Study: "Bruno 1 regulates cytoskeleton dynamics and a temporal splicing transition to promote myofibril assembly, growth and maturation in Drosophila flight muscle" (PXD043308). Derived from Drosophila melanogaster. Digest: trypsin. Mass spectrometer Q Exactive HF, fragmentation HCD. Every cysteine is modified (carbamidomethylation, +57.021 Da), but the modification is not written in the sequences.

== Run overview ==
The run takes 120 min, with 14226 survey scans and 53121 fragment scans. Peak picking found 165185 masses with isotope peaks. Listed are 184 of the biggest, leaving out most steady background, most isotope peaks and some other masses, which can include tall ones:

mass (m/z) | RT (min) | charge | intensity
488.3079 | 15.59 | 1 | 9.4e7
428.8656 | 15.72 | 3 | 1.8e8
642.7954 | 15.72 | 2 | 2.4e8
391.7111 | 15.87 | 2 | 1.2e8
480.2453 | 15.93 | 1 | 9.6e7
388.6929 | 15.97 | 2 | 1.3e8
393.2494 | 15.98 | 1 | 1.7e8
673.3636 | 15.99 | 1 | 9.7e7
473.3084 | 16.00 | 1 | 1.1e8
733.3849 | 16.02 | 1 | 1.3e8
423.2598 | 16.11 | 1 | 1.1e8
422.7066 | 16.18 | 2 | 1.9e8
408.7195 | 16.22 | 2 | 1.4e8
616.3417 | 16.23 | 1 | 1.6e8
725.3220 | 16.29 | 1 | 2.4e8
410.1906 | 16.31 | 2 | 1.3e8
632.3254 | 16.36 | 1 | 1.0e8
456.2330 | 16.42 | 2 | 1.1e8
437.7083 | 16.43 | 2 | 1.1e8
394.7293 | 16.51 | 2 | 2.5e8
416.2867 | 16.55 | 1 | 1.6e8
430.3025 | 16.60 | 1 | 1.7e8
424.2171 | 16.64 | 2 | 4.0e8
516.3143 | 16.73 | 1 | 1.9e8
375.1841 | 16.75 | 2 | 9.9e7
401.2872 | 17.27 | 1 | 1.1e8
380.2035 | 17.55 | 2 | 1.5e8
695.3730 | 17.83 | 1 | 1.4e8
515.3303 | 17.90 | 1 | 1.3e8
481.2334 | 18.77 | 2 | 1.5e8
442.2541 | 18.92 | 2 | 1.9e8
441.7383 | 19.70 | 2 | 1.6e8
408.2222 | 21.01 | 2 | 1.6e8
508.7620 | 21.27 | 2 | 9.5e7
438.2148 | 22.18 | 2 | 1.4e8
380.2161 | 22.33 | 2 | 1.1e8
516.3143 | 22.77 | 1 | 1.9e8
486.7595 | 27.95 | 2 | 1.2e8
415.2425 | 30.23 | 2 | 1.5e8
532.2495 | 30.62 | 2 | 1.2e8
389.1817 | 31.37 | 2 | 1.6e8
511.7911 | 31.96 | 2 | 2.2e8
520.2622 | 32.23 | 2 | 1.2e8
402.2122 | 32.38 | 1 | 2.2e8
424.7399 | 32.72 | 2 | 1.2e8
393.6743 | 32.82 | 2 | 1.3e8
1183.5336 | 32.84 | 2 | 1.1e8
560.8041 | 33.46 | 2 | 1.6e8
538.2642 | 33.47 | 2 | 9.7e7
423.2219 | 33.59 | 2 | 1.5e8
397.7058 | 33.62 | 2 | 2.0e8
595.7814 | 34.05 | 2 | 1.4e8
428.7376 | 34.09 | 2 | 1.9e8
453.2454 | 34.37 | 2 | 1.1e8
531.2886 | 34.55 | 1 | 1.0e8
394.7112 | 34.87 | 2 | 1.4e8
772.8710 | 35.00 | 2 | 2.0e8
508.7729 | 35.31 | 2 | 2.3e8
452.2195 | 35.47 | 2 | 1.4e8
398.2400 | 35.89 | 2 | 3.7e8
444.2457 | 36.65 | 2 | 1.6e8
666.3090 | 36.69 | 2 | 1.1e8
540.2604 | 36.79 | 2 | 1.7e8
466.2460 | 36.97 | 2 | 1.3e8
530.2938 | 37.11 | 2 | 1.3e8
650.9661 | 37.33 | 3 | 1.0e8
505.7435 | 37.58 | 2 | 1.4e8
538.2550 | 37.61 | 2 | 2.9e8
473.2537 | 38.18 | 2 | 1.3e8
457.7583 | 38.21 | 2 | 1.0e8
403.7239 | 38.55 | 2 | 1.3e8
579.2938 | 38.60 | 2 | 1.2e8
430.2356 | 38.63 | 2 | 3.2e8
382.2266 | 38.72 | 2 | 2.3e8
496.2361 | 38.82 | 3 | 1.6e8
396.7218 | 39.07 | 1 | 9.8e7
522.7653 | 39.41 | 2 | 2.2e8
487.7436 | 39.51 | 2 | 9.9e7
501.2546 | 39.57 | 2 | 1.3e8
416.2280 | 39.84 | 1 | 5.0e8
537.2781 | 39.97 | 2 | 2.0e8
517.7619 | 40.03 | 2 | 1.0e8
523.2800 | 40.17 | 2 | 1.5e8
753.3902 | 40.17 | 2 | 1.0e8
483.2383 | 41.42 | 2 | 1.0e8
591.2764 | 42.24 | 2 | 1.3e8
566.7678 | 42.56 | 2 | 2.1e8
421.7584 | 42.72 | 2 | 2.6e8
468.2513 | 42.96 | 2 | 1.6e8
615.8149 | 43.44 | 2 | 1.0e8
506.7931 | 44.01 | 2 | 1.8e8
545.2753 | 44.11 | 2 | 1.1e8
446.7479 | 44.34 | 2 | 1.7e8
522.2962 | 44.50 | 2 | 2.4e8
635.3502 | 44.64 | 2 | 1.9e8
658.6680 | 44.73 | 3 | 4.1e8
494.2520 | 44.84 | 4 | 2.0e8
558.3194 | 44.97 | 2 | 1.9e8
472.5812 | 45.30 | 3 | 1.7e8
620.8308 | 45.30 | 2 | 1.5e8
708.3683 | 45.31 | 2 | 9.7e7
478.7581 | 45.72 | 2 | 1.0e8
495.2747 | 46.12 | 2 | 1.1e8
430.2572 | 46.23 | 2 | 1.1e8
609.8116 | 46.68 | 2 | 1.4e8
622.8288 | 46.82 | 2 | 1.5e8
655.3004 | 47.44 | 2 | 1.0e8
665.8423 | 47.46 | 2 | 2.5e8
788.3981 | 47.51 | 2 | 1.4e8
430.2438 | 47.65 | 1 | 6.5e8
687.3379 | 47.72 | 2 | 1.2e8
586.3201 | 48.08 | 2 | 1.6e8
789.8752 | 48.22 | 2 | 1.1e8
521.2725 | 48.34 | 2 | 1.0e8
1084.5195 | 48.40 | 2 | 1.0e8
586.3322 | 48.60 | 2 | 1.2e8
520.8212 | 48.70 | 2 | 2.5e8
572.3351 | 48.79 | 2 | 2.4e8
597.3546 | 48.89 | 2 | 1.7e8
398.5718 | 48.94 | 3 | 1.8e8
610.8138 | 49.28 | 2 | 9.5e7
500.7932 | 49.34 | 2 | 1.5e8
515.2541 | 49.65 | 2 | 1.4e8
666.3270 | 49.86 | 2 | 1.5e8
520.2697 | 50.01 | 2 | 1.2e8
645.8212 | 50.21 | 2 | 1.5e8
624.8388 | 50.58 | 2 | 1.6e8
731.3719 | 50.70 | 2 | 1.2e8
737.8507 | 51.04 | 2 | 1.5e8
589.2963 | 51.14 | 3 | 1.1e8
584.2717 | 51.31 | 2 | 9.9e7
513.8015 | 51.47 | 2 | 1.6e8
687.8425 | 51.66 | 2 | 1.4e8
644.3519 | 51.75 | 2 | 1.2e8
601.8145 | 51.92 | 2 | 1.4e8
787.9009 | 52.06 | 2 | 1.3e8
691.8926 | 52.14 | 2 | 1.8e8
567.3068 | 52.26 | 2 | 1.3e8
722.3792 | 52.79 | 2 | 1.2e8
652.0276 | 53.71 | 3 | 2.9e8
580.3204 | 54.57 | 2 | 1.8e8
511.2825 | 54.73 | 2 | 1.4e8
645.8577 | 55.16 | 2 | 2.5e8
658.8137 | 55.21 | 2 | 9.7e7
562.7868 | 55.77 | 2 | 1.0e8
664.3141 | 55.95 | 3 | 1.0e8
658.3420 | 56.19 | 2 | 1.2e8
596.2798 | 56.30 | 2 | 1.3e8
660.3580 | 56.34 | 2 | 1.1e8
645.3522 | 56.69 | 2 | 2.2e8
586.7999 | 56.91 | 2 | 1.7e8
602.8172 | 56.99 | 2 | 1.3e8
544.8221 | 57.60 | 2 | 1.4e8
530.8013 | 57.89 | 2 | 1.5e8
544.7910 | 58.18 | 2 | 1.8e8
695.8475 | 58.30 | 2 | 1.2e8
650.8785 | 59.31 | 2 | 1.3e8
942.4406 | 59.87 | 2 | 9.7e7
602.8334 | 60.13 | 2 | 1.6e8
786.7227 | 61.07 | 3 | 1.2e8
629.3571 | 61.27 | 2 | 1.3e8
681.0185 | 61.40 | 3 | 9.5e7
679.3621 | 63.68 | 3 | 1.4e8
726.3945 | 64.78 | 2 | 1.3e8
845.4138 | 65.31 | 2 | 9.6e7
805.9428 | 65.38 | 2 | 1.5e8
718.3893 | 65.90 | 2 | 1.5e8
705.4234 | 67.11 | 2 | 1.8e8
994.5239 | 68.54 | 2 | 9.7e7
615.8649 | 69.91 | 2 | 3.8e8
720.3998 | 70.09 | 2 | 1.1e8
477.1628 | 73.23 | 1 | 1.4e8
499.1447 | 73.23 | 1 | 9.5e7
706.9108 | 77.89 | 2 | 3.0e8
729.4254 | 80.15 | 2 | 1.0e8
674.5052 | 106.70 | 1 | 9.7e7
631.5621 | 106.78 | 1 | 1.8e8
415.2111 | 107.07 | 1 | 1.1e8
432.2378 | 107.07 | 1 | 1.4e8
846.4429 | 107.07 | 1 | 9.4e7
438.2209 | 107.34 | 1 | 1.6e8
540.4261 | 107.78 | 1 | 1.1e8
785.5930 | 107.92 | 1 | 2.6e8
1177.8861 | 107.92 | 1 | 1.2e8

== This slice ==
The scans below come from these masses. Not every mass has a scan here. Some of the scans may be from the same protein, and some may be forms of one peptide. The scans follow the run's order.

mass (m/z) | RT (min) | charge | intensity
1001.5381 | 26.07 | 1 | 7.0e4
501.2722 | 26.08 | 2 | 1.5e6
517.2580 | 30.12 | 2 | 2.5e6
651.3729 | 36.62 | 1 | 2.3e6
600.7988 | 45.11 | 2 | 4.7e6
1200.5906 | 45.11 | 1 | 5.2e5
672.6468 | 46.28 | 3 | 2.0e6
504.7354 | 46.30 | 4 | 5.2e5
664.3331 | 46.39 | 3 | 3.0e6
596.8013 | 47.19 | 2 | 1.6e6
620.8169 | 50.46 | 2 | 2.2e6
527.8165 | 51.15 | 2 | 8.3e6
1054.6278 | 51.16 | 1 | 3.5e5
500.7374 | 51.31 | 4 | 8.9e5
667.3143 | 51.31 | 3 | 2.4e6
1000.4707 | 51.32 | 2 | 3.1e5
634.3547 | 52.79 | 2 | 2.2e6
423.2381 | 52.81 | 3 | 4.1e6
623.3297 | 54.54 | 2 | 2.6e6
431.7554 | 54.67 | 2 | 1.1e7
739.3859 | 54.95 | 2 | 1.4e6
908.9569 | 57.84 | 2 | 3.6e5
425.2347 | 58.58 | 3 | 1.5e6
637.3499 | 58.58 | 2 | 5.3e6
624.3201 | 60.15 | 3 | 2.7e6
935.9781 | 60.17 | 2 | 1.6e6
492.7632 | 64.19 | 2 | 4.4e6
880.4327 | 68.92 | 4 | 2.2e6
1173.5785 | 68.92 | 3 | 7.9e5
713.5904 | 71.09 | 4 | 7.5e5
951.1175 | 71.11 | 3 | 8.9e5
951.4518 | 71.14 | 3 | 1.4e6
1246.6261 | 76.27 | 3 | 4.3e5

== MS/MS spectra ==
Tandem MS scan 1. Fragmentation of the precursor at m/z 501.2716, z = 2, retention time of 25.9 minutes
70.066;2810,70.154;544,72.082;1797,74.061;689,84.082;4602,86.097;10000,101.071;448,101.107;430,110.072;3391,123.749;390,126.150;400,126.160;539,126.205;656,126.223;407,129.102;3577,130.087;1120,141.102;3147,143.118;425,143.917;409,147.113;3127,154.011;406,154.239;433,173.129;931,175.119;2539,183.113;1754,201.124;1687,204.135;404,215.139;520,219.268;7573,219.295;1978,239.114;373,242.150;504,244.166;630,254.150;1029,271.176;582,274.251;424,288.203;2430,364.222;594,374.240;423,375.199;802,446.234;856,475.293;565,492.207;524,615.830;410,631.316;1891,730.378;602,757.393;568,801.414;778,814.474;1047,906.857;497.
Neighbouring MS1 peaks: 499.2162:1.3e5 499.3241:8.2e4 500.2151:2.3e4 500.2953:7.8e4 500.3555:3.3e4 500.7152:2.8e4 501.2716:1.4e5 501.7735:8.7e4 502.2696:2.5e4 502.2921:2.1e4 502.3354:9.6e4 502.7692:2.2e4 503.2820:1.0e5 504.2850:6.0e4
Match: ISAVNAAGNGK 99%
Annotated peaks:
m/z 86.097: imm L/I
m/z 84.082: imm K-NH3
m/z 129.102: y1-H2O
m/z 147.113: y1
m/z 631.316: y7
m/z 72.082: imm V
m/z 183.113: b2-H2O
m/z 201.124: b2
m/z 130.087: y1-NH3
m/z 254.150: b3-H2O
m/z 173.129: a2
m/z 446.234: y5
m/z 375.199: y4
m/z 801.414: y9
m/z 244.166: a3
m/z 730.378: y8
m/z 101.107: imm K
m/z 204.135: y2

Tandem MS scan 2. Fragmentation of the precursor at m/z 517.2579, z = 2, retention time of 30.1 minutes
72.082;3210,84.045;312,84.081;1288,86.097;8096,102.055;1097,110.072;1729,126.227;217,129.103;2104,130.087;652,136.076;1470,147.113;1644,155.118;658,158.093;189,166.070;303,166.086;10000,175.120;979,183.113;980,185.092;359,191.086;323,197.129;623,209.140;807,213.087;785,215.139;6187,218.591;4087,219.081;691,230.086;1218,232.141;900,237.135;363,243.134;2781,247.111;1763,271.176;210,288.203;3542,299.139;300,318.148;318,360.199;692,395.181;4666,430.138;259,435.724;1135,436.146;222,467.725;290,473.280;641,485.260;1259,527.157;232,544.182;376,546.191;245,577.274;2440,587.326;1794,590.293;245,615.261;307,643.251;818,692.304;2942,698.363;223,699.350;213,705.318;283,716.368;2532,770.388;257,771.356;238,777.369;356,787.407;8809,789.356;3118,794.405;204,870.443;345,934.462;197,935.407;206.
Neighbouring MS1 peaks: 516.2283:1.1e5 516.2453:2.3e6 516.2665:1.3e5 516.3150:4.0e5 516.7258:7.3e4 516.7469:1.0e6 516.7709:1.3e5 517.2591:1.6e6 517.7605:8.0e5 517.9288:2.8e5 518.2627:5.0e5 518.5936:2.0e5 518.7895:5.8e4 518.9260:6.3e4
Match: VM[+15.9949]AENLQGR 99%
Annotated peaks:
m/z 787.407: y7
m/z 86.097: imm L/I
m/z 72.082: imm V
m/z 716.368: y6
m/z 587.326: y5
m/z 247.111: b2
m/z 485.260: precursor-CH4SO 2+
m/z 435.724: y8-CH4SO 2+
m/z 102.055: imm E
m/z 183.113: b2-CH4SO
m/z 175.120: y1
m/z 232.141: y2
m/z 360.199: y3
m/z 473.280: y4
m/z 870.443: y8-CH4SO
m/z 318.148: b3
m/z 84.045: imm E-H2O
m/z 467.725: y8 2+
m/z 698.363: y6-H2O
m/z 158.093: y1-NH3

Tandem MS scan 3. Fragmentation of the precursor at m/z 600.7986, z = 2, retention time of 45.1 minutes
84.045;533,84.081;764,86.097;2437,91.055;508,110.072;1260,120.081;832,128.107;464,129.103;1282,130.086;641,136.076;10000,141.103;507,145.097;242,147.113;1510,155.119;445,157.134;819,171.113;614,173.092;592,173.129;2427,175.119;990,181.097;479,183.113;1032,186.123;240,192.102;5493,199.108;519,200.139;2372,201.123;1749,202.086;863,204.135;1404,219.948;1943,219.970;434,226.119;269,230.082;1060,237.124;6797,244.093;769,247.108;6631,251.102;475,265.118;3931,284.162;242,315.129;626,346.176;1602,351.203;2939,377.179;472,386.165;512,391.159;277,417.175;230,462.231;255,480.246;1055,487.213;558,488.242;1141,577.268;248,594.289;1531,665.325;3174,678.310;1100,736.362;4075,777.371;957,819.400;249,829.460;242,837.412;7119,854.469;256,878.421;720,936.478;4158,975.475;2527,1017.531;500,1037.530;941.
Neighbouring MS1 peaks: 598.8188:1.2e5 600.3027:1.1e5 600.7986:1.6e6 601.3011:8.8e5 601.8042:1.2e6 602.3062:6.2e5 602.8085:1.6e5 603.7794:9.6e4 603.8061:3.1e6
Match: YTVTAANEFGK 99%
Annotated peaks:
m/z 136.076: imm Y
m/z 837.412: y8
m/z 237.124: a2
m/z 247.108: b2-H2O
m/z 936.478: y9
m/z 736.362: y7
m/z 265.118: b2
m/z 665.325: y6
m/z 351.203: y3
m/z 173.129: int. TV-CO
m/z 201.123: int. TV
m/z 346.176: b3-H2O
m/z 594.289: y5
m/z 147.113: y1
m/z 204.135: y2
m/z 129.103: y1-H2O
m/z 480.246: y4
m/z 183.113: int. TV-H2O
m/z 1037.530: y10
m/z 120.081: imm F
m/z 244.093: int. NE
m/z 84.081: imm K-NH3
m/z 130.086: y1-NH3
m/z 315.129: int. ANE
m/z 173.092: int. TA
m/z 84.045: imm E-H2O
m/z 386.165: int. AANE
m/z 391.159: int. NEF
m/z 462.231: y4-H2O
m/z 819.400: y8-H2O
m/z 577.268: y5-NH3
m/z 145.097: int. TA-CO
m/z 186.123: y2-H2O

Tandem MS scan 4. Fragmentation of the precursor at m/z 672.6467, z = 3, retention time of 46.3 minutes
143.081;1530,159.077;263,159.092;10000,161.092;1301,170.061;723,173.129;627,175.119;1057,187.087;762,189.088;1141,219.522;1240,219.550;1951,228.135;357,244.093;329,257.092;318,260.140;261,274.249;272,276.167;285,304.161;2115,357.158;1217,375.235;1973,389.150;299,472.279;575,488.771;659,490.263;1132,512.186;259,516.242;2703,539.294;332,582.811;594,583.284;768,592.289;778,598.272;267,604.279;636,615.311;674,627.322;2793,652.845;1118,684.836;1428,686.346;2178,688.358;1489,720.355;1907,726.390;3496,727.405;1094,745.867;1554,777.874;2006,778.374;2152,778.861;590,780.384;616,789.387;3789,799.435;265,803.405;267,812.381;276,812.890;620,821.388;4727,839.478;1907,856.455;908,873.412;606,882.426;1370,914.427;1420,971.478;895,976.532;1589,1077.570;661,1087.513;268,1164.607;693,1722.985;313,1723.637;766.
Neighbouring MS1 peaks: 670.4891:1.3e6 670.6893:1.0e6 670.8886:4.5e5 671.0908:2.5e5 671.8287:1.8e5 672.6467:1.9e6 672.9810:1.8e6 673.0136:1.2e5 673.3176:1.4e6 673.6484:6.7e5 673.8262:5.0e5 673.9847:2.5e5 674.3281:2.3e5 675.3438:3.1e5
Match: STWSDAGM[+15.9949]STHIVHDVTR 99%
Annotated peaks:
m/z 159.092: imm W
m/z 821.388: y15 2+
m/z 789.387: y15-CH4SO 2+
m/z 726.390: y6
m/z 627.322: y5
m/z 778.374: y14 2+ isotope
m/z 777.874: y14 2+
m/z 375.235: y3
m/z 720.355: y13 2+
m/z 839.478: y7
m/z 976.532: y8
m/z 745.867: y14-CH4SO 2+
m/z 688.358: y13-CH4SO 2+
m/z 684.836: y12 2+
m/z 914.427: y16 2+
m/z 882.426: y16-CH4SO 2+
m/z 161.092: a2
m/z 357.158: b3-H2O
m/z 189.088: b2
m/z 490.263: y4
m/z 175.119: y1
m/z 1164.607: y10
m/z 1077.570: y9
m/z 488.771: y8 2+
m/z 582.811: y10 2+
m/z 539.294: y9 2+
m/z 244.093: int. DAG
m/z 276.167: y2
m/z 812.381: y15-H2O 2+
Probable second peptide in the scan: INM[+15.9949]DGIAVPDER (2+, m/z 673.32): b2 228.135, y2 304.161, y4 516.242, y5 615.311, y6 686.346, y7 799.435, y8 856.455, y9 971.478

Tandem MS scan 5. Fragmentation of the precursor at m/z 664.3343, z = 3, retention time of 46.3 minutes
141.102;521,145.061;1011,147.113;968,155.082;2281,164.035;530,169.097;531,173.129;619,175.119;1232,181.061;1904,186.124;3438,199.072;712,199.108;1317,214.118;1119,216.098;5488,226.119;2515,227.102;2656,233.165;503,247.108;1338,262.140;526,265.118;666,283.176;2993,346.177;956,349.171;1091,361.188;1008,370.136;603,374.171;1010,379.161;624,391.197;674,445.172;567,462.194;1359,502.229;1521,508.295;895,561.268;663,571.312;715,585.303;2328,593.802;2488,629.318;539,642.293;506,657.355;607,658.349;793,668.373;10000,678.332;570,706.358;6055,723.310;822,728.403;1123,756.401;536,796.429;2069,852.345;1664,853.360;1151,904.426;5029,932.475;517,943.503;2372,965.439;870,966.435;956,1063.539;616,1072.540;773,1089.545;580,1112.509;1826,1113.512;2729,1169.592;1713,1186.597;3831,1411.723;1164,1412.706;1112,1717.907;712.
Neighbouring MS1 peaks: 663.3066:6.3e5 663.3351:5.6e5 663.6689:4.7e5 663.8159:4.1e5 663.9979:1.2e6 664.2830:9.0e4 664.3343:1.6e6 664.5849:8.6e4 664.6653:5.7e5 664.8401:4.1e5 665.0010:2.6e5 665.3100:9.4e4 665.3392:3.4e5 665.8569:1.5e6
Match: SQYTVPGAPGKPELTDSDK isolated at M+1 99%
Annotated peaks:
m/z 706.358: y14 2+
m/z 216.098: b2
m/z 904.426: y8
m/z 1186.597: y11
m/z 283.176: int. PGK
m/z 226.119: int. PGA
m/z 593.802: y11 2+
m/z 462.194: b4-H2O
m/z 349.171: y3
m/z 147.113: y1
m/z 199.072: b2-NH3
m/z 561.268: b5-H2O
m/z 379.161: b3
m/z 1089.545: y10
m/z 678.332: y6
m/z 629.318: y12 2+
m/z 262.140: y2

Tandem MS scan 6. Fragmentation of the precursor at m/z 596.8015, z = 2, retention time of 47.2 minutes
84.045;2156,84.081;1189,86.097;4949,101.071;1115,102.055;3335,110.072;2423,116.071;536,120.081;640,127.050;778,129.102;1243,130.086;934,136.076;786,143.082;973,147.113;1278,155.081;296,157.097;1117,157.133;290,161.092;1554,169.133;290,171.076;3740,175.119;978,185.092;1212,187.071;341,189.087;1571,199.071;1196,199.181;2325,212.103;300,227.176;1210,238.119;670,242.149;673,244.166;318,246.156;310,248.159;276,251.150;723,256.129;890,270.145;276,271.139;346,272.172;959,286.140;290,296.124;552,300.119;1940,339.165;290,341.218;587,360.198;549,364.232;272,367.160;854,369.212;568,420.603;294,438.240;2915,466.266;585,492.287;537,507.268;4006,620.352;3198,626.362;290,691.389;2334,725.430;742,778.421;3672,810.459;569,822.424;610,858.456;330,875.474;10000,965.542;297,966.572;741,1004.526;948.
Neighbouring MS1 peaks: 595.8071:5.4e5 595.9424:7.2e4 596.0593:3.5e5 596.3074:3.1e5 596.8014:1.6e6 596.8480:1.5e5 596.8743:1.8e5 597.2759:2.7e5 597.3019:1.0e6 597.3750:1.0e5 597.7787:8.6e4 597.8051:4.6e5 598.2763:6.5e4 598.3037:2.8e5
Match: TSEPSAIFNAR 99%
Annotated peaks:
m/z 875.474: y8
m/z 86.097: imm L/I
m/z 507.268: y4
m/z 171.076: b2-H2O
m/z 778.421: y7
m/z 102.055: imm E
m/z 620.352: y5
m/z 438.240: y8 2+
m/z 691.389: y6
m/z 84.045: imm E-H2O
m/z 300.119: b3-H2O
m/z 189.087: b2
m/z 161.092: a2
m/z 185.092: int. PS
m/z 157.097: int. PS-CO
m/z 175.119: y1
m/z 1004.526: y9
m/z 256.129: int. PSA
m/z 238.119: int. PSA-H2O
m/z 120.081: imm F
m/z 369.212: int. PSAI
m/z 360.198: y3
m/z 246.156: y2

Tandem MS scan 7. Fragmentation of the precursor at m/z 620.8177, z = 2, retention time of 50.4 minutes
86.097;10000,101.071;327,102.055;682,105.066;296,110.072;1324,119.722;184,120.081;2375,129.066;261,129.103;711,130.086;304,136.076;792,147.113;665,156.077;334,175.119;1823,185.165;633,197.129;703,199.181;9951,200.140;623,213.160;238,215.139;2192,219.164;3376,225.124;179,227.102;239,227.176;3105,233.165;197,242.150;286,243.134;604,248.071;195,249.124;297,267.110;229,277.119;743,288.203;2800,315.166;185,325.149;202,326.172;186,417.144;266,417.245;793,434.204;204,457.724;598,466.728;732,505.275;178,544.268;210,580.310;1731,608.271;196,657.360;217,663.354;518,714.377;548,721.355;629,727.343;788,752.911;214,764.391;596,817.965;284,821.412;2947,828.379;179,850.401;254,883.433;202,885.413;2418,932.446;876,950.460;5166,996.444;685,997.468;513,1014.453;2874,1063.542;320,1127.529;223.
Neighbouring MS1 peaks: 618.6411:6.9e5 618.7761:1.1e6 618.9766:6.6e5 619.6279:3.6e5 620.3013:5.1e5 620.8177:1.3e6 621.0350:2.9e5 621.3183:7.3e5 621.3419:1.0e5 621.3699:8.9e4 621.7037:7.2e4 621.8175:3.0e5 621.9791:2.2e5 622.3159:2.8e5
Match: LLEGTM[+15.9949]YELR 99%
Annotated peaks:
m/z 86.097: imm L/I
m/z 199.181: a2
m/z 950.460: y8-CH4SO
m/z 227.176: b2
m/z 821.412: y7-CH4SO
m/z 1014.453: y8
m/z 288.203: y2
m/z 885.413: y7
m/z 215.139: int. LE-CO
m/z 175.119: y1
m/z 580.310: y4
m/z 417.245: y3
m/z 136.076: imm Y
m/z 727.343: y5
m/z 996.444: y8-H2O
m/z 102.055: imm E
m/z 243.134: int. LE
m/z 764.391: y6-CH4SO
m/z 1063.542: y9-CH4SO
m/z 434.204: y7-H2O 2+
m/z 225.124: int. LE-H2O

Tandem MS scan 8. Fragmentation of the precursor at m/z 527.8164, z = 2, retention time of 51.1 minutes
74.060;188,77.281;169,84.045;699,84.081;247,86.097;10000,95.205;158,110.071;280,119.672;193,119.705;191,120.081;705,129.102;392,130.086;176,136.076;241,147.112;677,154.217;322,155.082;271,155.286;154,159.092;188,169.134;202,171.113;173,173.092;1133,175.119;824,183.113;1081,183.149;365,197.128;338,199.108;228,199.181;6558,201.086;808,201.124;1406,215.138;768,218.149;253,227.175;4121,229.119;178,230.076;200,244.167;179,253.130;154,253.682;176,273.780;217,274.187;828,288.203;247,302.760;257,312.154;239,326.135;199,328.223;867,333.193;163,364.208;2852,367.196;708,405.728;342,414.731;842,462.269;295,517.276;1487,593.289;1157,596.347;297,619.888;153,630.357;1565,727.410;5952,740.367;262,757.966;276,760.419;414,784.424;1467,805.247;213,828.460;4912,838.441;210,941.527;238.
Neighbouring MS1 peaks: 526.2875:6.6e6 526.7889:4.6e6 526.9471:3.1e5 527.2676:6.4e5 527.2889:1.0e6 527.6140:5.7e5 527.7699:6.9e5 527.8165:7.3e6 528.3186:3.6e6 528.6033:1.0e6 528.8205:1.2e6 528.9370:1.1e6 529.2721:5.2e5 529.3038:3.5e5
Match: IITPLNEVR 99%
Annotated peaks:
m/z 86.097: imm L/I
m/z 199.181: a2
m/z 727.410: y6
m/z 828.460: y7
m/z 227.175: b2
m/z 364.208: y6 2+
m/z 630.357: y5
m/z 517.276: y4
m/z 201.124: int. EV-CO
m/z 328.223: b3
m/z 414.731: y7 2+
m/z 274.187: y2
m/z 175.119: y1
m/z 215.138: int. IT
m/z 84.045: imm E-H2O
m/z 405.728: y7-H2O 2+
m/z 197.128: int. IT-H2O
m/z 462.269: y8-H2O 2+
m/z 199.108: int. TP
m/z 74.060: imm T
m/z 229.119: int. EV
m/z 171.113: int. TP-CO

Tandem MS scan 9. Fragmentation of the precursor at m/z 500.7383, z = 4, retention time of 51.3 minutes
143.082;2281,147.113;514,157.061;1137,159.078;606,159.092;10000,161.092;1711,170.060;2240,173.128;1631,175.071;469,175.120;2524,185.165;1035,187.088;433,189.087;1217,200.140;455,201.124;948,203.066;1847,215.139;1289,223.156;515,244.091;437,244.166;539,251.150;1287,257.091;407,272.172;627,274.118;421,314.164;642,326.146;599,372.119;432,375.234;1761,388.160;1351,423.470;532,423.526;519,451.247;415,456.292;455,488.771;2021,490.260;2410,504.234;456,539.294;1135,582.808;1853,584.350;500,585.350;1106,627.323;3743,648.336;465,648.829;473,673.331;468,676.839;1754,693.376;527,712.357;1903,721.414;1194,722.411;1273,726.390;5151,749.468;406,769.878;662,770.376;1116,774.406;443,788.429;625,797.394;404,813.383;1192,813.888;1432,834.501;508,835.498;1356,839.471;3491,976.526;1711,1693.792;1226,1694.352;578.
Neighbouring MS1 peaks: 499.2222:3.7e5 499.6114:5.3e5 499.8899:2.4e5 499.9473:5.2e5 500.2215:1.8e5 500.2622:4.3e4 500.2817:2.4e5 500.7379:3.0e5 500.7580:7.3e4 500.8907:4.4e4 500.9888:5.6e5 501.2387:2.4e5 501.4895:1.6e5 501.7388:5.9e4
Compared with scan 4, this peptide measures about 15.99 Da lighter. The peaks in common include that scan's y4, y5, y6, y7, y8, y8 2+, y9 2+ and y10 2+. Shifted by that mass, divided by the ion's charge: that scan's y12 2+ to 676.839, y13 2+ to 712.357, y14 2+ to 769.878, y15 2+ to 813.383.
Match: STWSDAGMSTHIVHDVTR 99%
Annotated peaks:
m/z 159.092: imm W
m/z 726.390: y6
m/z 627.323: y5
m/z 839.471: y7
m/z 175.120: y1
m/z 490.260: y4
m/z 488.771: y8 2+
m/z 712.357: y13 2+
m/z 582.808: y10 2+
m/z 203.066: int. SD
m/z 375.234: y3
m/z 676.839: y12 2+
m/z 161.092: a2
m/z 976.526: y8
m/z 173.128: int. VT-CO
m/z 813.888: y15 2+ isotope
m/z 251.150: int. HI
m/z 189.087: b2
m/z 813.383: y15 2+
m/z 539.294: y9 2+
m/z 770.376: y14 2+ isotope
m/z 201.124: int. VT
m/z 769.878: y14 2+
m/z 314.164: y5 2+
m/z 326.146: int. STH
m/z 223.156: int. HI-CO
m/z 175.071: int. SD-CO
m/z 648.336: y11 2+
m/z 504.234: b14 3+
m/z 244.091: int. DAG
m/z 274.118: int. WS

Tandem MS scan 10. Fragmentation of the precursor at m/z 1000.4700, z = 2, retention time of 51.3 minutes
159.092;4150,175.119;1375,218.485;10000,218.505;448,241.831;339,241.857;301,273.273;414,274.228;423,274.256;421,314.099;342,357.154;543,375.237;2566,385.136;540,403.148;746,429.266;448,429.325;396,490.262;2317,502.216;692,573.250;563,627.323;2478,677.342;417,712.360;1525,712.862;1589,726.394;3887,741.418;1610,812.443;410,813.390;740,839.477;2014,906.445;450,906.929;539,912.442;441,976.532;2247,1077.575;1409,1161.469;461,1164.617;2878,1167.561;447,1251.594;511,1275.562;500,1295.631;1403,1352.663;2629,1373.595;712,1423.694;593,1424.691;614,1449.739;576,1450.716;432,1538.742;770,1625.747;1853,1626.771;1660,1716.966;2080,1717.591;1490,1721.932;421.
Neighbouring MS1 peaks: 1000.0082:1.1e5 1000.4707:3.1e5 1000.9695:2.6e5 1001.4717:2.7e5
Same neutral mass as scan 9, at another charge and at about the same time. The peaks in common include that scan's y3, y4, y5, y6, y7, y8, y13 2+ and y15 2+.
Match: STWSDAGMSTHIVHDVTR 99%
Annotated peaks:
m/z 159.092: imm W
m/z 726.394: y6
m/z 1164.617: y10
m/z 1352.663: y12
m/z 375.237: y3
m/z 627.323: y5
m/z 490.262: y4
m/z 976.532: y8
m/z 839.477: y7
m/z 1625.747: y15
m/z 712.862: y13 2+ isotope
m/z 712.360: y13 2+
m/z 1077.575: y9
m/z 1295.631: y11
m/z 175.119: y1
m/z 1538.742: y14
m/z 813.390: y15 2+
m/z 1373.595: b13
m/z 1424.691: y13 isotope
m/z 1423.694: y13
m/z 357.154: b3-H2O
m/z 1161.469: b11
m/z 906.445: y16 2+

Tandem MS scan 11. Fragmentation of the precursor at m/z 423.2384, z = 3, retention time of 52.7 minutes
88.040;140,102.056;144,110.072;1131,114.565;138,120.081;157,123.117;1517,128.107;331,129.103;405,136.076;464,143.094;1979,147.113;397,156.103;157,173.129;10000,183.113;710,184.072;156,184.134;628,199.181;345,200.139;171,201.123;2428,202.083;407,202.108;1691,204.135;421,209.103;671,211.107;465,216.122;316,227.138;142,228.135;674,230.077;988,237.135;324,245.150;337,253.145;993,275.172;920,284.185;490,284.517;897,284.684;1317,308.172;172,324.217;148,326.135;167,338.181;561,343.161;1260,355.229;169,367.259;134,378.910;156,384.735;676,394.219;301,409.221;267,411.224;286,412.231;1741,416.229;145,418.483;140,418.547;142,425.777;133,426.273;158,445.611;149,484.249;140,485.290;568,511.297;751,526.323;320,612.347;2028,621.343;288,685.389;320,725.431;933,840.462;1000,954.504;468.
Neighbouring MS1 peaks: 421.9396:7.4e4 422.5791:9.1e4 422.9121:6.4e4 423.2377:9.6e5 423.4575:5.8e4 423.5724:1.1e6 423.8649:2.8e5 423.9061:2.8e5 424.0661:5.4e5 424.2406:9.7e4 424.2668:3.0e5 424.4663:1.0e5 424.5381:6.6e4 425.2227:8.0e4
Match: SLLNDITVHAGK 99%
Annotated peaks:
m/z 173.129: a2
m/z 201.123: b2
m/z 612.347: y6
m/z 412.231: y4
m/z 343.161: int. LND
m/z 110.072: imm H
m/z 840.462: y8
m/z 230.077: int. ND
m/z 725.431: y7
m/z 275.172: y3
m/z 511.297: y5
m/z 183.113: b2-H2O
m/z 228.135: int. LN
m/z 209.103: int. HA
m/z 338.181: int. TVH
m/z 954.504: y9
m/z 204.135: y2
m/z 202.083: int. ND-CO
m/z 129.103: y1-H2O
m/z 147.113: y1
m/z 237.135: int. VH
m/z 394.219: y4-H2O
m/z 411.224: b4-NH3
m/z 409.221: int. TVHA
m/z 308.172: int. VHA
m/z 200.139: int. LN-CO
m/z 88.040: imm D

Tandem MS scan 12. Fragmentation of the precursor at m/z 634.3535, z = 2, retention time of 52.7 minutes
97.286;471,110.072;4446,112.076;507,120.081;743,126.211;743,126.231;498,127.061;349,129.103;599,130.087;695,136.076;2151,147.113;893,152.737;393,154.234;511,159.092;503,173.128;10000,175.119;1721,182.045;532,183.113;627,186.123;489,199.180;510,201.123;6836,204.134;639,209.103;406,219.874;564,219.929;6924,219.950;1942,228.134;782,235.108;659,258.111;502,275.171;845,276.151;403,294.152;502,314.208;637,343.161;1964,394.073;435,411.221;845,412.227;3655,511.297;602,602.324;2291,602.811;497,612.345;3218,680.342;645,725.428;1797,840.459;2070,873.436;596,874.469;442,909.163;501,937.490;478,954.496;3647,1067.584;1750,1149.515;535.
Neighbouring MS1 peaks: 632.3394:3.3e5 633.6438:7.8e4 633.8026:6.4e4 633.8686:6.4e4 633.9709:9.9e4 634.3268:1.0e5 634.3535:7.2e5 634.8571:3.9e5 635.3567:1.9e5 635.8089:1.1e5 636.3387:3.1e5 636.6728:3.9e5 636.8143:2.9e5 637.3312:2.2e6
The same neutral mass as scan 11, in a different charge state and at about the same time. Shared peaks include scan 11's y2, y3, y4, y5, y6, y7, y8 and y9.
Match: SLLNDITVHAGK 99%
Annotated peaks:
m/z 173.128: a2
m/z 201.123: b2
m/z 110.072: imm H
m/z 412.227: y4
m/z 954.496: y9
m/z 612.345: y6
m/z 840.459: y8
m/z 343.161: int. LND
m/z 725.428: y7
m/z 1067.584: y10
m/z 147.113: y1
m/z 275.171: y3
m/z 411.221: b4-NH3
m/z 228.134: int. LN
m/z 130.087: y1-NH3
m/z 204.134: y2
m/z 314.208: b3
m/z 183.113: b2-H2O
m/z 511.297: y5
m/z 129.103: y1-H2O
m/z 186.123: y2-H2O
m/z 209.103: int. HA

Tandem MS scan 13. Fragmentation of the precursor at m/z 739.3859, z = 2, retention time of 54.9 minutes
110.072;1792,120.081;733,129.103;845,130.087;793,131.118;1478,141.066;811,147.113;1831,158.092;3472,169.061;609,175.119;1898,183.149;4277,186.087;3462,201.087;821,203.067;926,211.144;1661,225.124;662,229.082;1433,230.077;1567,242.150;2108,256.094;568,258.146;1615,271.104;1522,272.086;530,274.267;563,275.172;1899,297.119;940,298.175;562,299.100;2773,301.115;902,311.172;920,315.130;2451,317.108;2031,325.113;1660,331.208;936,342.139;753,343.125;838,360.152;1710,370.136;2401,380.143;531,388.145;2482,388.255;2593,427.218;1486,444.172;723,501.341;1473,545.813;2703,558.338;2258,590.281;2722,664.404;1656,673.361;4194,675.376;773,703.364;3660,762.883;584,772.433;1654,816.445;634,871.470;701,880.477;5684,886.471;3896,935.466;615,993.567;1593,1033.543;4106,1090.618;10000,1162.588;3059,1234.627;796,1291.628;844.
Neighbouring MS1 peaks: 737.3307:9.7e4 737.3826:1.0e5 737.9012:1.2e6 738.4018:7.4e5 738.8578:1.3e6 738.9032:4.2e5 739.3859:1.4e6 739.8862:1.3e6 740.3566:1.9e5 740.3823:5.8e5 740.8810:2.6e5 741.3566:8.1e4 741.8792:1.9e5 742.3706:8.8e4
Match: SDGGAPISEYIIQK 90%
Annotated peaks:
m/z 1090.618: y9
m/z 880.477: y7
m/z 703.364: int. PISEYI
m/z 186.087: int. GGA
m/z 299.100: b4-H2O
m/z 590.281: int. PISEY
m/z 545.813: y9 2+
m/z 388.255: y3
m/z 388.145: b5
m/z 370.136: b5-H2O
m/z 317.108: b4
m/z 275.172: y2
m/z 147.113: y1
m/z 360.152: a5
m/z 664.404: y5
m/z 258.146: y2-NH3
m/z 993.567: y8
m/z 230.077: int. DGG
m/z 427.218: int. PISE
m/z 501.341: y4
m/z 203.067: b2
m/z 301.115: int. DGGA
m/z 129.103: y1-H2O
m/z 130.087: y1-NH3
m/z 298.175: int. PIS
m/z 380.143: int. SEY

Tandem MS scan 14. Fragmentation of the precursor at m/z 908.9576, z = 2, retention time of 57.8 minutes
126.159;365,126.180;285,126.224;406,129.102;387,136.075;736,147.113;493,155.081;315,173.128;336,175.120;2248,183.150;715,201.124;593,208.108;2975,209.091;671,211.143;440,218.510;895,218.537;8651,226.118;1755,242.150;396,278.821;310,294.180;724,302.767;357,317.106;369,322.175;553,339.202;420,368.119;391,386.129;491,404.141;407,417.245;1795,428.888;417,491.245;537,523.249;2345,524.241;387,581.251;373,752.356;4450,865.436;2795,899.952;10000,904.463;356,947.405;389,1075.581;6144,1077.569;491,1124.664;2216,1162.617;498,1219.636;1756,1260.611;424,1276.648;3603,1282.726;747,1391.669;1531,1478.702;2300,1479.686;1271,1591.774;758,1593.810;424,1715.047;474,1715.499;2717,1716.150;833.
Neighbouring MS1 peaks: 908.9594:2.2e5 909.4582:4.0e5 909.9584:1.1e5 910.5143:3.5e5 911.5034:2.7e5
Match: QPISN[+0.9840]GGSPIIGYDIER 99%
Annotated peaks:
m/z 899.952: precursor-H2O 2+
m/z 1075.581: y9
m/z 752.356: y6
m/z 1276.648: y12
m/z 208.108: b2-H2O
m/z 865.436: y7
m/z 523.249: b5-H2O
m/z 1478.702: y14
m/z 175.120: y1
m/z 417.245: y3
m/z 1219.636: y11
m/z 226.118: b2
m/z 1391.669: y13
m/z 1591.774: y15
m/z 136.075: imm Y
m/z 183.150: int. PI-CO
m/z 209.091: b2-NH3
m/z 201.124: int. IS
m/z 322.175: b3-NH3
m/z 1162.617: y10
m/z 211.143: int. PI
m/z 339.202: b3
m/z 524.241: b5-NH3
m/z 581.251: b6-NH3
m/z 317.106: int. SN[+0.9840]GG
m/z 173.128: int. IS-CO

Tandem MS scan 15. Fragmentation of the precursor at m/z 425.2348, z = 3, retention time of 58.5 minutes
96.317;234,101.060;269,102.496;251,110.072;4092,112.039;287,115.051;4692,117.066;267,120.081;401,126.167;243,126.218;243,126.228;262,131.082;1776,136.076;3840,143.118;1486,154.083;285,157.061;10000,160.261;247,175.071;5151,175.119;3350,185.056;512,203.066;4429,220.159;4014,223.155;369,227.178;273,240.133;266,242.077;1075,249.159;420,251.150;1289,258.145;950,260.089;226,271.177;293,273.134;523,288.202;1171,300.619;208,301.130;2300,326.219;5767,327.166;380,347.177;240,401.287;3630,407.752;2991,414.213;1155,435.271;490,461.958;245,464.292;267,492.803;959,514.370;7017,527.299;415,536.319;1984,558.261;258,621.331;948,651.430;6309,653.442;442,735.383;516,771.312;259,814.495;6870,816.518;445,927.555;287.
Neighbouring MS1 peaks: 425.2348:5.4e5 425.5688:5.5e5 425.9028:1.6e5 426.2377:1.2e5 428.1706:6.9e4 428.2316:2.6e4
Match: SDSGIYHLLLR 99%
Annotated peaks:
m/z 514.370: y4
m/z 814.495: y6
m/z 651.430: y5
m/z 326.219: y5 2+
m/z 175.071: a2
m/z 203.066: b2
m/z 110.072: imm H
m/z 136.076: imm Y
m/z 401.287: y3
m/z 175.119: y1
m/z 407.752: y6 2+
m/z 301.130: int. YH
m/z 536.319: y9 2+
m/z 251.150: int. HL
m/z 288.202: y2
m/z 414.213: int. IYH
m/z 242.077: int. DSG-H2O
m/z 492.803: y8 2+
m/z 258.145: int. SGI
m/z 273.134: int. YH-CO
m/z 185.056: b2-H2O
m/z 527.299: int. IYHL
m/z 223.155: int. HL-CO
m/z 271.177: y2-NH3
m/z 464.292: y7 2+
m/z 240.133: int. SGI-H2O
m/z 260.089: int. DSG

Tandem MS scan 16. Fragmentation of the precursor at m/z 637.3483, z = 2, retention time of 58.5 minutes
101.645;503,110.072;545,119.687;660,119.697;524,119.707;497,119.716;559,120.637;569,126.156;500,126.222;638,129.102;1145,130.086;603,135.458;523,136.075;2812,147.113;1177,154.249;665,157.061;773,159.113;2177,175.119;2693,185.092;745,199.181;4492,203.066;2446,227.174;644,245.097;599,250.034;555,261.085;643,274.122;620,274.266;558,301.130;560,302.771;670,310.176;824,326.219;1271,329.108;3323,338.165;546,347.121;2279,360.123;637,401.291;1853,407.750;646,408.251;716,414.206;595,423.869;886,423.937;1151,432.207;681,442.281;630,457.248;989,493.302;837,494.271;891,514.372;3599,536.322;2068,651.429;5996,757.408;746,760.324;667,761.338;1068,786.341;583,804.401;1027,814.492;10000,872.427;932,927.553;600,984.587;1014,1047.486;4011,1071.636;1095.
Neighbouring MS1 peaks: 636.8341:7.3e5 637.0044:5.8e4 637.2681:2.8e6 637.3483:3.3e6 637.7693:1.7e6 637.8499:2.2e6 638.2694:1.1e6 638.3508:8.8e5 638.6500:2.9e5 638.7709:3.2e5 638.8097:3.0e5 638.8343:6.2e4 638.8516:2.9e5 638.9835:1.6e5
The same neutral mass as scan 15, at another charge and at about the same time. The peaks in common include that scan's y1, y3, y4, y5, y5 2+, y6, y6 2+ and y9 2+.
Match: SDSGIYHLLLR 99%
Annotated peaks:
m/z 814.492: y6
m/z 651.429: y5
m/z 199.181: int. LL-CO
m/z 514.372: y4
m/z 329.108: b4-H2O
m/z 136.075: imm Y
m/z 175.119: y1
m/z 203.066: b2
m/z 347.121: b4
m/z 536.322: y9 2+
m/z 401.291: y3
m/z 326.219: y5 2+
m/z 1071.636: y9
m/z 984.587: y8
m/z 760.324: b7
m/z 407.750: y6 2+
m/z 227.174: int. LL
m/z 301.130: int. YH
m/z 110.072: imm H

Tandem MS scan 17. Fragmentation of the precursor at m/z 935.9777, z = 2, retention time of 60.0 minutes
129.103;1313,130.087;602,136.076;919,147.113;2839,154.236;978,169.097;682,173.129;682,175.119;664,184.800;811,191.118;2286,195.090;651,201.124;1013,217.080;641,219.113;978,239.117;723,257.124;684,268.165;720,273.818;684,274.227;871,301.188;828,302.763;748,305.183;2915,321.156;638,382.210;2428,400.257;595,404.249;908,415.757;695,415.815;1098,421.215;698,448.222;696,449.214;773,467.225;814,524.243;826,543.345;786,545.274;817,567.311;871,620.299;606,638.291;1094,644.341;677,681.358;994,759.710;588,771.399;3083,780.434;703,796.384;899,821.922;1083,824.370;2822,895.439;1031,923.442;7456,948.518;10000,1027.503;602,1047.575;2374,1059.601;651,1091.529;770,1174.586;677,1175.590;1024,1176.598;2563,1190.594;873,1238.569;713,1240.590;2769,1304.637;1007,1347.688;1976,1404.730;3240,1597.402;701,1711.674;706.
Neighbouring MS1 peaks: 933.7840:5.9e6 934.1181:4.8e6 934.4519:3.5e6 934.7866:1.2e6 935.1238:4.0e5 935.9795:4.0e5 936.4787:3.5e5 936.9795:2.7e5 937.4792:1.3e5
Match: DLTHGGGWVPAVNYVSAK 99%
Annotated peaks:
m/z 948.518: y9
m/z 923.442: b9
m/z 1404.730: y14
m/z 771.399: y15 2+
m/z 305.183: y3
m/z 147.113: y1
m/z 824.370: b8
m/z 382.210: int. PAVN
m/z 1047.575: y10
m/z 129.103: y1-H2O
m/z 638.291: b7
m/z 821.922: y16 2+
m/z 895.439: a9
m/z 201.124: a2
m/z 1304.637: b13
m/z 681.358: y6
m/z 136.076: imm Y
m/z 404.249: y4
m/z 1190.594: b12
m/z 567.311: y5
m/z 524.243: b5
m/z 545.274: int. PAVNY
m/z 467.225: b4
m/z 449.214: b4-H2O
m/z 1091.529: b11
m/z 268.165: int. VPA
m/z 780.434: y7
m/z 448.222: int. AVNY
m/z 169.097: int. PA
m/z 644.341: int. PAVNYV
m/z 195.090: int. HG
m/z 130.087: y1-NH3

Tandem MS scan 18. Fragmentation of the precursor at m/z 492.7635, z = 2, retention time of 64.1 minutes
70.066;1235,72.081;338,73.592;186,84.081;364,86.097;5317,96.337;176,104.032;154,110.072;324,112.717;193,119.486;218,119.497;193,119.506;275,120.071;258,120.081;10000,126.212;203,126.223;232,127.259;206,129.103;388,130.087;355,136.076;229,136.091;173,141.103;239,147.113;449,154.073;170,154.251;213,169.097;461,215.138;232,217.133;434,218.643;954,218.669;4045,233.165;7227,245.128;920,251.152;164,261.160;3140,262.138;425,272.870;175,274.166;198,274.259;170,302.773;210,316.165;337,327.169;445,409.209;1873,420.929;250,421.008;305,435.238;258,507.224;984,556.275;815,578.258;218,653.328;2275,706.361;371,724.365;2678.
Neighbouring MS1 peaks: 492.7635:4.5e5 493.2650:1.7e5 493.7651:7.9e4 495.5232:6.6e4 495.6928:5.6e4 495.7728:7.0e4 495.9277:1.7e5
Match: FLAPFFDK 99%
Annotated peaks:
m/z 120.081: imm F
m/z 233.165: a2
m/z 86.097: imm L/I
m/z 261.160: b2
m/z 724.365: y6
m/z 653.328: y5
m/z 409.209: y3
m/z 70.066: imm P
m/z 507.224: int. PFFD
m/z 245.128: int. PF
m/z 556.275: y4
m/z 169.097: int. AP
m/z 147.113: y1
m/z 327.169: y5 2+
m/z 217.133: int. PF-CO
m/z 262.138: y2
m/z 129.103: y1-H2O
m/z 706.361: y6-H2O
m/z 84.081: imm K-NH3
m/z 130.087: y1-NH3
m/z 316.165: int. APF
m/z 141.103: int. AP-CO

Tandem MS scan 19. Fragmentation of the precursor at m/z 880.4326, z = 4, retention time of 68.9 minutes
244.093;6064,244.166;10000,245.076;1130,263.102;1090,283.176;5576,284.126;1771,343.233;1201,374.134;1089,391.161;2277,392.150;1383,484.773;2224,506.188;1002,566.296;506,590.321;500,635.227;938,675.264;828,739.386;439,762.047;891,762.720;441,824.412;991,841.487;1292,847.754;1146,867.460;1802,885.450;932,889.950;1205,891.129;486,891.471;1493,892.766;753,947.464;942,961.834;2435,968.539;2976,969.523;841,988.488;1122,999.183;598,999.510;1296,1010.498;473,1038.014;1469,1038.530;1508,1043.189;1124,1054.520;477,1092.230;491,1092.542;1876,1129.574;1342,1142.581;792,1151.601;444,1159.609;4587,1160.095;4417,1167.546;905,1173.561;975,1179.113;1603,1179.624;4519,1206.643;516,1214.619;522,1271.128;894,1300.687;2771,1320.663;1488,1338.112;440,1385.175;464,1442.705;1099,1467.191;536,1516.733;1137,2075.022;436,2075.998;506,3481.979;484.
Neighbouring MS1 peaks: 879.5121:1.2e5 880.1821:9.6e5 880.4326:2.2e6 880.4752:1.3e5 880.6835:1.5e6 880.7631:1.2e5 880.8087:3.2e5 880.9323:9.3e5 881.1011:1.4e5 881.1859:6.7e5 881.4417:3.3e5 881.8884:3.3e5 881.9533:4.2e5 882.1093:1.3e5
Match: NEFDEPDAPGKPIITDWDRDHIDLQWAVPK isolated at M+1 99%
Annotated peaks:
m/z 244.166: y2
m/z 244.093: b2
m/z 283.176: int. PGK
m/z 1159.609: y19 2+
m/z 1300.687: y22 2+
m/z 961.834: y25 3+
m/z 391.161: b3
m/z 867.460: y22 3+
m/z 284.126: int. PDA
m/z 891.471: y23 3+ isotope
m/z 841.487: y7
m/z 889.950: y14 2+
m/z 343.233: y3
m/z 245.076: int. DE
m/z 1043.189: y27 3+
m/z 263.102: int. FD
m/z 374.134: b3-NH3
m/z 506.188: b4
m/z 947.464: y15 2+
m/z 635.227: b5
m/z 1214.619: y20-H2O 2+
m/z 1206.643: y10
m/z 566.296: int. PDAPGK
m/z 1092.230: y28 3+
m/z 891.129: y23 3+
m/z 1054.520: y17 2+
m/z 739.386: y12 2+

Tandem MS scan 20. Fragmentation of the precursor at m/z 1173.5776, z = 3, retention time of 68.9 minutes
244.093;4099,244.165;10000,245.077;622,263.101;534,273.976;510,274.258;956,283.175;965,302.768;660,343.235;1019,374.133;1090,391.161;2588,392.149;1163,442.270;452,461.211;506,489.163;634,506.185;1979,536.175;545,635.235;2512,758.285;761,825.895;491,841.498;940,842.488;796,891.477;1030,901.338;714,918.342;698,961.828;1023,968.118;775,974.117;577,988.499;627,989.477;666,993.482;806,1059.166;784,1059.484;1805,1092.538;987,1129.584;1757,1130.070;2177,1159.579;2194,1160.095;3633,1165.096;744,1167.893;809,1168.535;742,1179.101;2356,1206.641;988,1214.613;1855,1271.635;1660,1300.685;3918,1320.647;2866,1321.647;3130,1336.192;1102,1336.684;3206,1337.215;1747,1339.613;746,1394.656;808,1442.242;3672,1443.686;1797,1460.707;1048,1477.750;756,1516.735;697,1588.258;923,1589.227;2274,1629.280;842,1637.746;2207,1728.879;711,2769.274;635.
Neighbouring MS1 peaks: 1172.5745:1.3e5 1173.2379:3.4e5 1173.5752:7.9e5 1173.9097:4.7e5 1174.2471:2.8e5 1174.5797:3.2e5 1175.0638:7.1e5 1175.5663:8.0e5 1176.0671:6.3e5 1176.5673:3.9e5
Match: NEFDEPDAPGKPIITDWDRDHIDLQWAVPK isolated at M+1 90%
Annotated peaks:
m/z 244.165: y2
m/z 244.093: b2
m/z 1300.685: y22 2+
m/z 1442.242: y25 2+
m/z 1336.684: y23 2+ isotope
m/z 391.161: b3
m/z 635.235: b5
m/z 1637.746: b28 2+
m/z 1159.579: y19 2+
m/z 506.185: b4
m/z 1336.192: y23 2+
m/z 374.133: b3-NH3
m/z 343.235: y3
m/z 1206.641: y10
m/z 283.175: int. PGK
m/z 841.498: y7
m/z 1588.258: b27 2+
m/z 1629.280: b28-NH3 2+
m/z 901.338: b8-NH3
m/z 918.342: b8
m/z 989.477: y16-NH3 2+
m/z 489.163: b4-NH3
m/z 245.077: int. DE
m/z 263.101: int. FD

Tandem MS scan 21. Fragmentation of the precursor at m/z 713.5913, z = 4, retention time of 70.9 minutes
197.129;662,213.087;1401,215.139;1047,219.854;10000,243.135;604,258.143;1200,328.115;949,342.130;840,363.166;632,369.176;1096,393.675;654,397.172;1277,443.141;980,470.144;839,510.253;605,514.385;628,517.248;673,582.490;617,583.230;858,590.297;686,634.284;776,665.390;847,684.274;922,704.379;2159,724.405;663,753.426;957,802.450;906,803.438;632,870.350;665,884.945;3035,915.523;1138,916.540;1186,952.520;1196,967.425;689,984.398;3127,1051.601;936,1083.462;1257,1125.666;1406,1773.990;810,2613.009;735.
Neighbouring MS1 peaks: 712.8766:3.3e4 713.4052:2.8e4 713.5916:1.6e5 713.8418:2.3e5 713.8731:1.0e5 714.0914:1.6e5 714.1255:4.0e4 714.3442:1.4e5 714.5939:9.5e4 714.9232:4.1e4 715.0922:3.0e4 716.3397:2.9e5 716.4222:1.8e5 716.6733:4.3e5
Match: DGCHLTWNVPDDDGGSPILHYIIEK 90%
Annotated peaks:
m/z 984.398: b8
m/z 884.945: y16 2+
m/z 1125.666: y9
m/z 1083.462: b9
m/z 258.143: y2-H2O
m/z 915.523: y7
m/z 443.141: int. PDDD
m/z 328.115: int. PDD
m/z 684.274: b6
m/z 802.450: y6
m/z 583.230: b5
m/z 665.390: y5
m/z 470.144: b4
m/z 590.297: y16 3+
m/z 870.350: b7

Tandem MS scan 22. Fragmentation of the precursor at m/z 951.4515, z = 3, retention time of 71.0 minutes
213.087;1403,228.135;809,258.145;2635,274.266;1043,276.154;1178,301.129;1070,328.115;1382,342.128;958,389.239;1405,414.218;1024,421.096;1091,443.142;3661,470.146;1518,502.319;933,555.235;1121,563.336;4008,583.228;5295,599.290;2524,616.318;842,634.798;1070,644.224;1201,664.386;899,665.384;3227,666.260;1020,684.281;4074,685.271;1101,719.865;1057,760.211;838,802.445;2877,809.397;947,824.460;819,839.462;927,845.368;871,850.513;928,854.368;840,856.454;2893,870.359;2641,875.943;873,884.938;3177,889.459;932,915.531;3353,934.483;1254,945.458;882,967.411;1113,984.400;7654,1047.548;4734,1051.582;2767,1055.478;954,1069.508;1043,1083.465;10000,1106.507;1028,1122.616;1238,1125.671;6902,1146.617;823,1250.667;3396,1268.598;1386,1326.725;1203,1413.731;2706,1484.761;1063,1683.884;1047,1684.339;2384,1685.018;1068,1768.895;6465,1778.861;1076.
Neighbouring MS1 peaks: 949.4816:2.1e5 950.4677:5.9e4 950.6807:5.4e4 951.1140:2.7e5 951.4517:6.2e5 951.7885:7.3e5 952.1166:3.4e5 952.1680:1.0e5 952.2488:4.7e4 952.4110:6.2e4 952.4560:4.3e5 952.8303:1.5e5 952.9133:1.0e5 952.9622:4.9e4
Match: DGCHLTWNVPDDDGGSPILHYIIEK isolated at M+1 99%
Annotated peaks:
m/z 1083.465: b9
m/z 984.400: b8
m/z 1125.671: y9
m/z 1768.895: y16
m/z 583.228: b5
m/z 684.281: b6
m/z 563.336: y9 2+
m/z 443.142: int. PDDD
m/z 915.531: y7
m/z 665.384: y5
m/z 884.938: y16 2+
m/z 802.445: y6
m/z 870.359: b7
m/z 258.145: y2-H2O
m/z 470.146: b4
m/z 389.239: y3
m/z 213.087: int. PD
m/z 328.115: int. PDD
m/z 934.483: y17 2+
m/z 1326.725: y12
m/z 276.154: y2
m/z 555.235: a5
m/z 301.129: int. WN
m/z 666.260: b6-H2O
m/z 1055.478: a9
m/z 502.319: y4
m/z 945.458: precursor-NH3 3+
m/z 875.943: y16-H2O 2+

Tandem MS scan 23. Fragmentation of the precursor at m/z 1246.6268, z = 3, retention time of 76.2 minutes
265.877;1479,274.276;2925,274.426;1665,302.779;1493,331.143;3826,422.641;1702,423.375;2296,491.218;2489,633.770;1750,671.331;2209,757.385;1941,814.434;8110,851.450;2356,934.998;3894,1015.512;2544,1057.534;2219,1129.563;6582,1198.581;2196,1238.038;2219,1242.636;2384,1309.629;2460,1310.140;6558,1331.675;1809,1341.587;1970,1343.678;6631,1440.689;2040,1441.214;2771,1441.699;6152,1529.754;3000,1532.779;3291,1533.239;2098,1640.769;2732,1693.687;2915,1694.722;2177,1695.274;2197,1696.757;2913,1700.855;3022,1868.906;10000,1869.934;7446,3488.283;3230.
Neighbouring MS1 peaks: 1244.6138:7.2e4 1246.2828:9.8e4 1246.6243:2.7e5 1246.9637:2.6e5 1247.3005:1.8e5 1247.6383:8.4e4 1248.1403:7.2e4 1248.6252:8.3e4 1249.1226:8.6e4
Match: CGLIFHTDIHFIGEPAPEATWTLNSNPLLSNDR isolated at M+2 90%
Annotated peaks:
m/z 814.434: y7
m/z 1343.678: y12
m/z 1129.563: y10
m/z 331.143: b3
m/z 1529.754: y13
m/z 1640.769: b14
m/z 1015.512: y9
m/z 491.218: y4
m/z 1242.636: y11
m/z 1057.534: b9
m/z 671.331: b11 2+
m/z 1331.675: y24-NH3 2+

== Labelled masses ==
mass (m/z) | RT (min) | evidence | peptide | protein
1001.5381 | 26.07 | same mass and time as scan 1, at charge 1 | ISAVNAAGNGK | Bent, isoform I (L0MN91)
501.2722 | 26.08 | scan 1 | ISAVNAAGNGK | Bent, isoform I (L0MN91)
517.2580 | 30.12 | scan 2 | VM[+15.9949]AENLQGR | Bent, isoform I (L0MN91)
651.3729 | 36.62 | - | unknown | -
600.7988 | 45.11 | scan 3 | YTVTAANEFGK | Bent, isoform I (L0MN91)
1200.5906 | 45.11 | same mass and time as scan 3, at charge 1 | YTVTAANEFGK | Bent, isoform I (L0MN91)
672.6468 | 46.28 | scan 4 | STWSDAGM[+15.9949]STHIVHDVTR | Bent, isoform I (L0MN91)
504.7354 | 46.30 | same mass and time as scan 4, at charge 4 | STWSDAGM[+15.9949]STHIVHDVTR | Bent, isoform I (L0MN91)
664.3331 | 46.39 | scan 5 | SQYTVPGAPGKPELTDSDK isolated at M+1 | Bent, isoform I (L0MN91)
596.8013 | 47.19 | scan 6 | TSEPSAIFNAR | Bent, isoform I (L0MN91)
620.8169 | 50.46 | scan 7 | LLEGTM[+15.9949]YELR | Bent, isoform I (L0MN91)
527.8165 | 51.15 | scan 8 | IITPLNEVR | Bent, isoform I (L0MN91)
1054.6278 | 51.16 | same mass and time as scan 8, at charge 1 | IITPLNEVR | Bent, isoform I (L0MN91)
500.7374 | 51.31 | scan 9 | STWSDAGMSTHIVHDVTR | Bent, isoform I (L0MN91)
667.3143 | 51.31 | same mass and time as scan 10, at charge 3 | STWSDAGMSTHIVHDVTR | Bent, isoform I (L0MN91)
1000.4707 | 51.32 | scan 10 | STWSDAGMSTHIVHDVTR | Bent, isoform I (L0MN91)
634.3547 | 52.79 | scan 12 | SLLNDITVHAGK | Bent, isoform I (L0MN91)
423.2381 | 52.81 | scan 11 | SLLNDITVHAGK | Bent, isoform I (L0MN91)
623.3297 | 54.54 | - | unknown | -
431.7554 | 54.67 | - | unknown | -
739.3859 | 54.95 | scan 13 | SDGGAPISEYIIQK | Bent, isoform I (L0MN91)
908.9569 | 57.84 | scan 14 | QPISN[+0.9840]GGSPIIGYDIER | Bent, isoform I (L0MN91)
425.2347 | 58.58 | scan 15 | SDSGIYHLLLR | Bent, isoform I (L0MN91)
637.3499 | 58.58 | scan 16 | SDSGIYHLLLR | Bent, isoform I (L0MN91)
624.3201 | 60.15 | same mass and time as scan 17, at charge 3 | DLTHGGGWVPAVNYVSAK | Bent, isoform I (L0MN91)
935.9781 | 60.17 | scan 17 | DLTHGGGWVPAVNYVSAK | Bent, isoform I (L0MN91)
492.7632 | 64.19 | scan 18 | FLAPFFDK | Bent, isoform I (L0MN91)
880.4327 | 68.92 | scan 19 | NEFDEPDAPGKPIITDWDRDHIDLQWAVPK isolated at M+1 | Bent, isoform I (L0MN91)
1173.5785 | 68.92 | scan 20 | NEFDEPDAPGKPIITDWDRDHIDLQWAVPK isolated at M+1 | Bent, isoform I (L0MN91)
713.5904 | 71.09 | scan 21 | DGCHLTWNVPDDDGGSPILHYIIEK | Bent, isoform I (L0MN91)
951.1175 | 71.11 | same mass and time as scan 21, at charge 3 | DGCHLTWNVPDDDGGSPILHYIIEK | Bent, isoform I (L0MN91)
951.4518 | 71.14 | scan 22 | DGCHLTWNVPDDDGGSPILHYIIEK isolated at M+1 | Bent, isoform I (L0MN91)
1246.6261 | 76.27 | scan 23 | CGLIFHTDIHFIGEPAPEATWTLNSNPLLSNDR isolated at M+2 | Bent, isoform I (L0MN91)

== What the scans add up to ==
- Scans 1, 2, 3, 4, 5, 6, 7, 8, 9, 10, 11, 12, 13, 14, 15, 16, 17, 18, 19, 20, 21, 22 and 23: 17 peptides of Bent, isoform I (bt, L0MN91). These scans cover residues 5500-5519, 5612-5636, 5642-5659, 5692-5735, 5800-5808, 5811-5843, 5863-5873, 5932-5949, 5958-5976, 5990-6008, 6017-6033, 6069-6090 and 6169-6179 of its 8866 residues.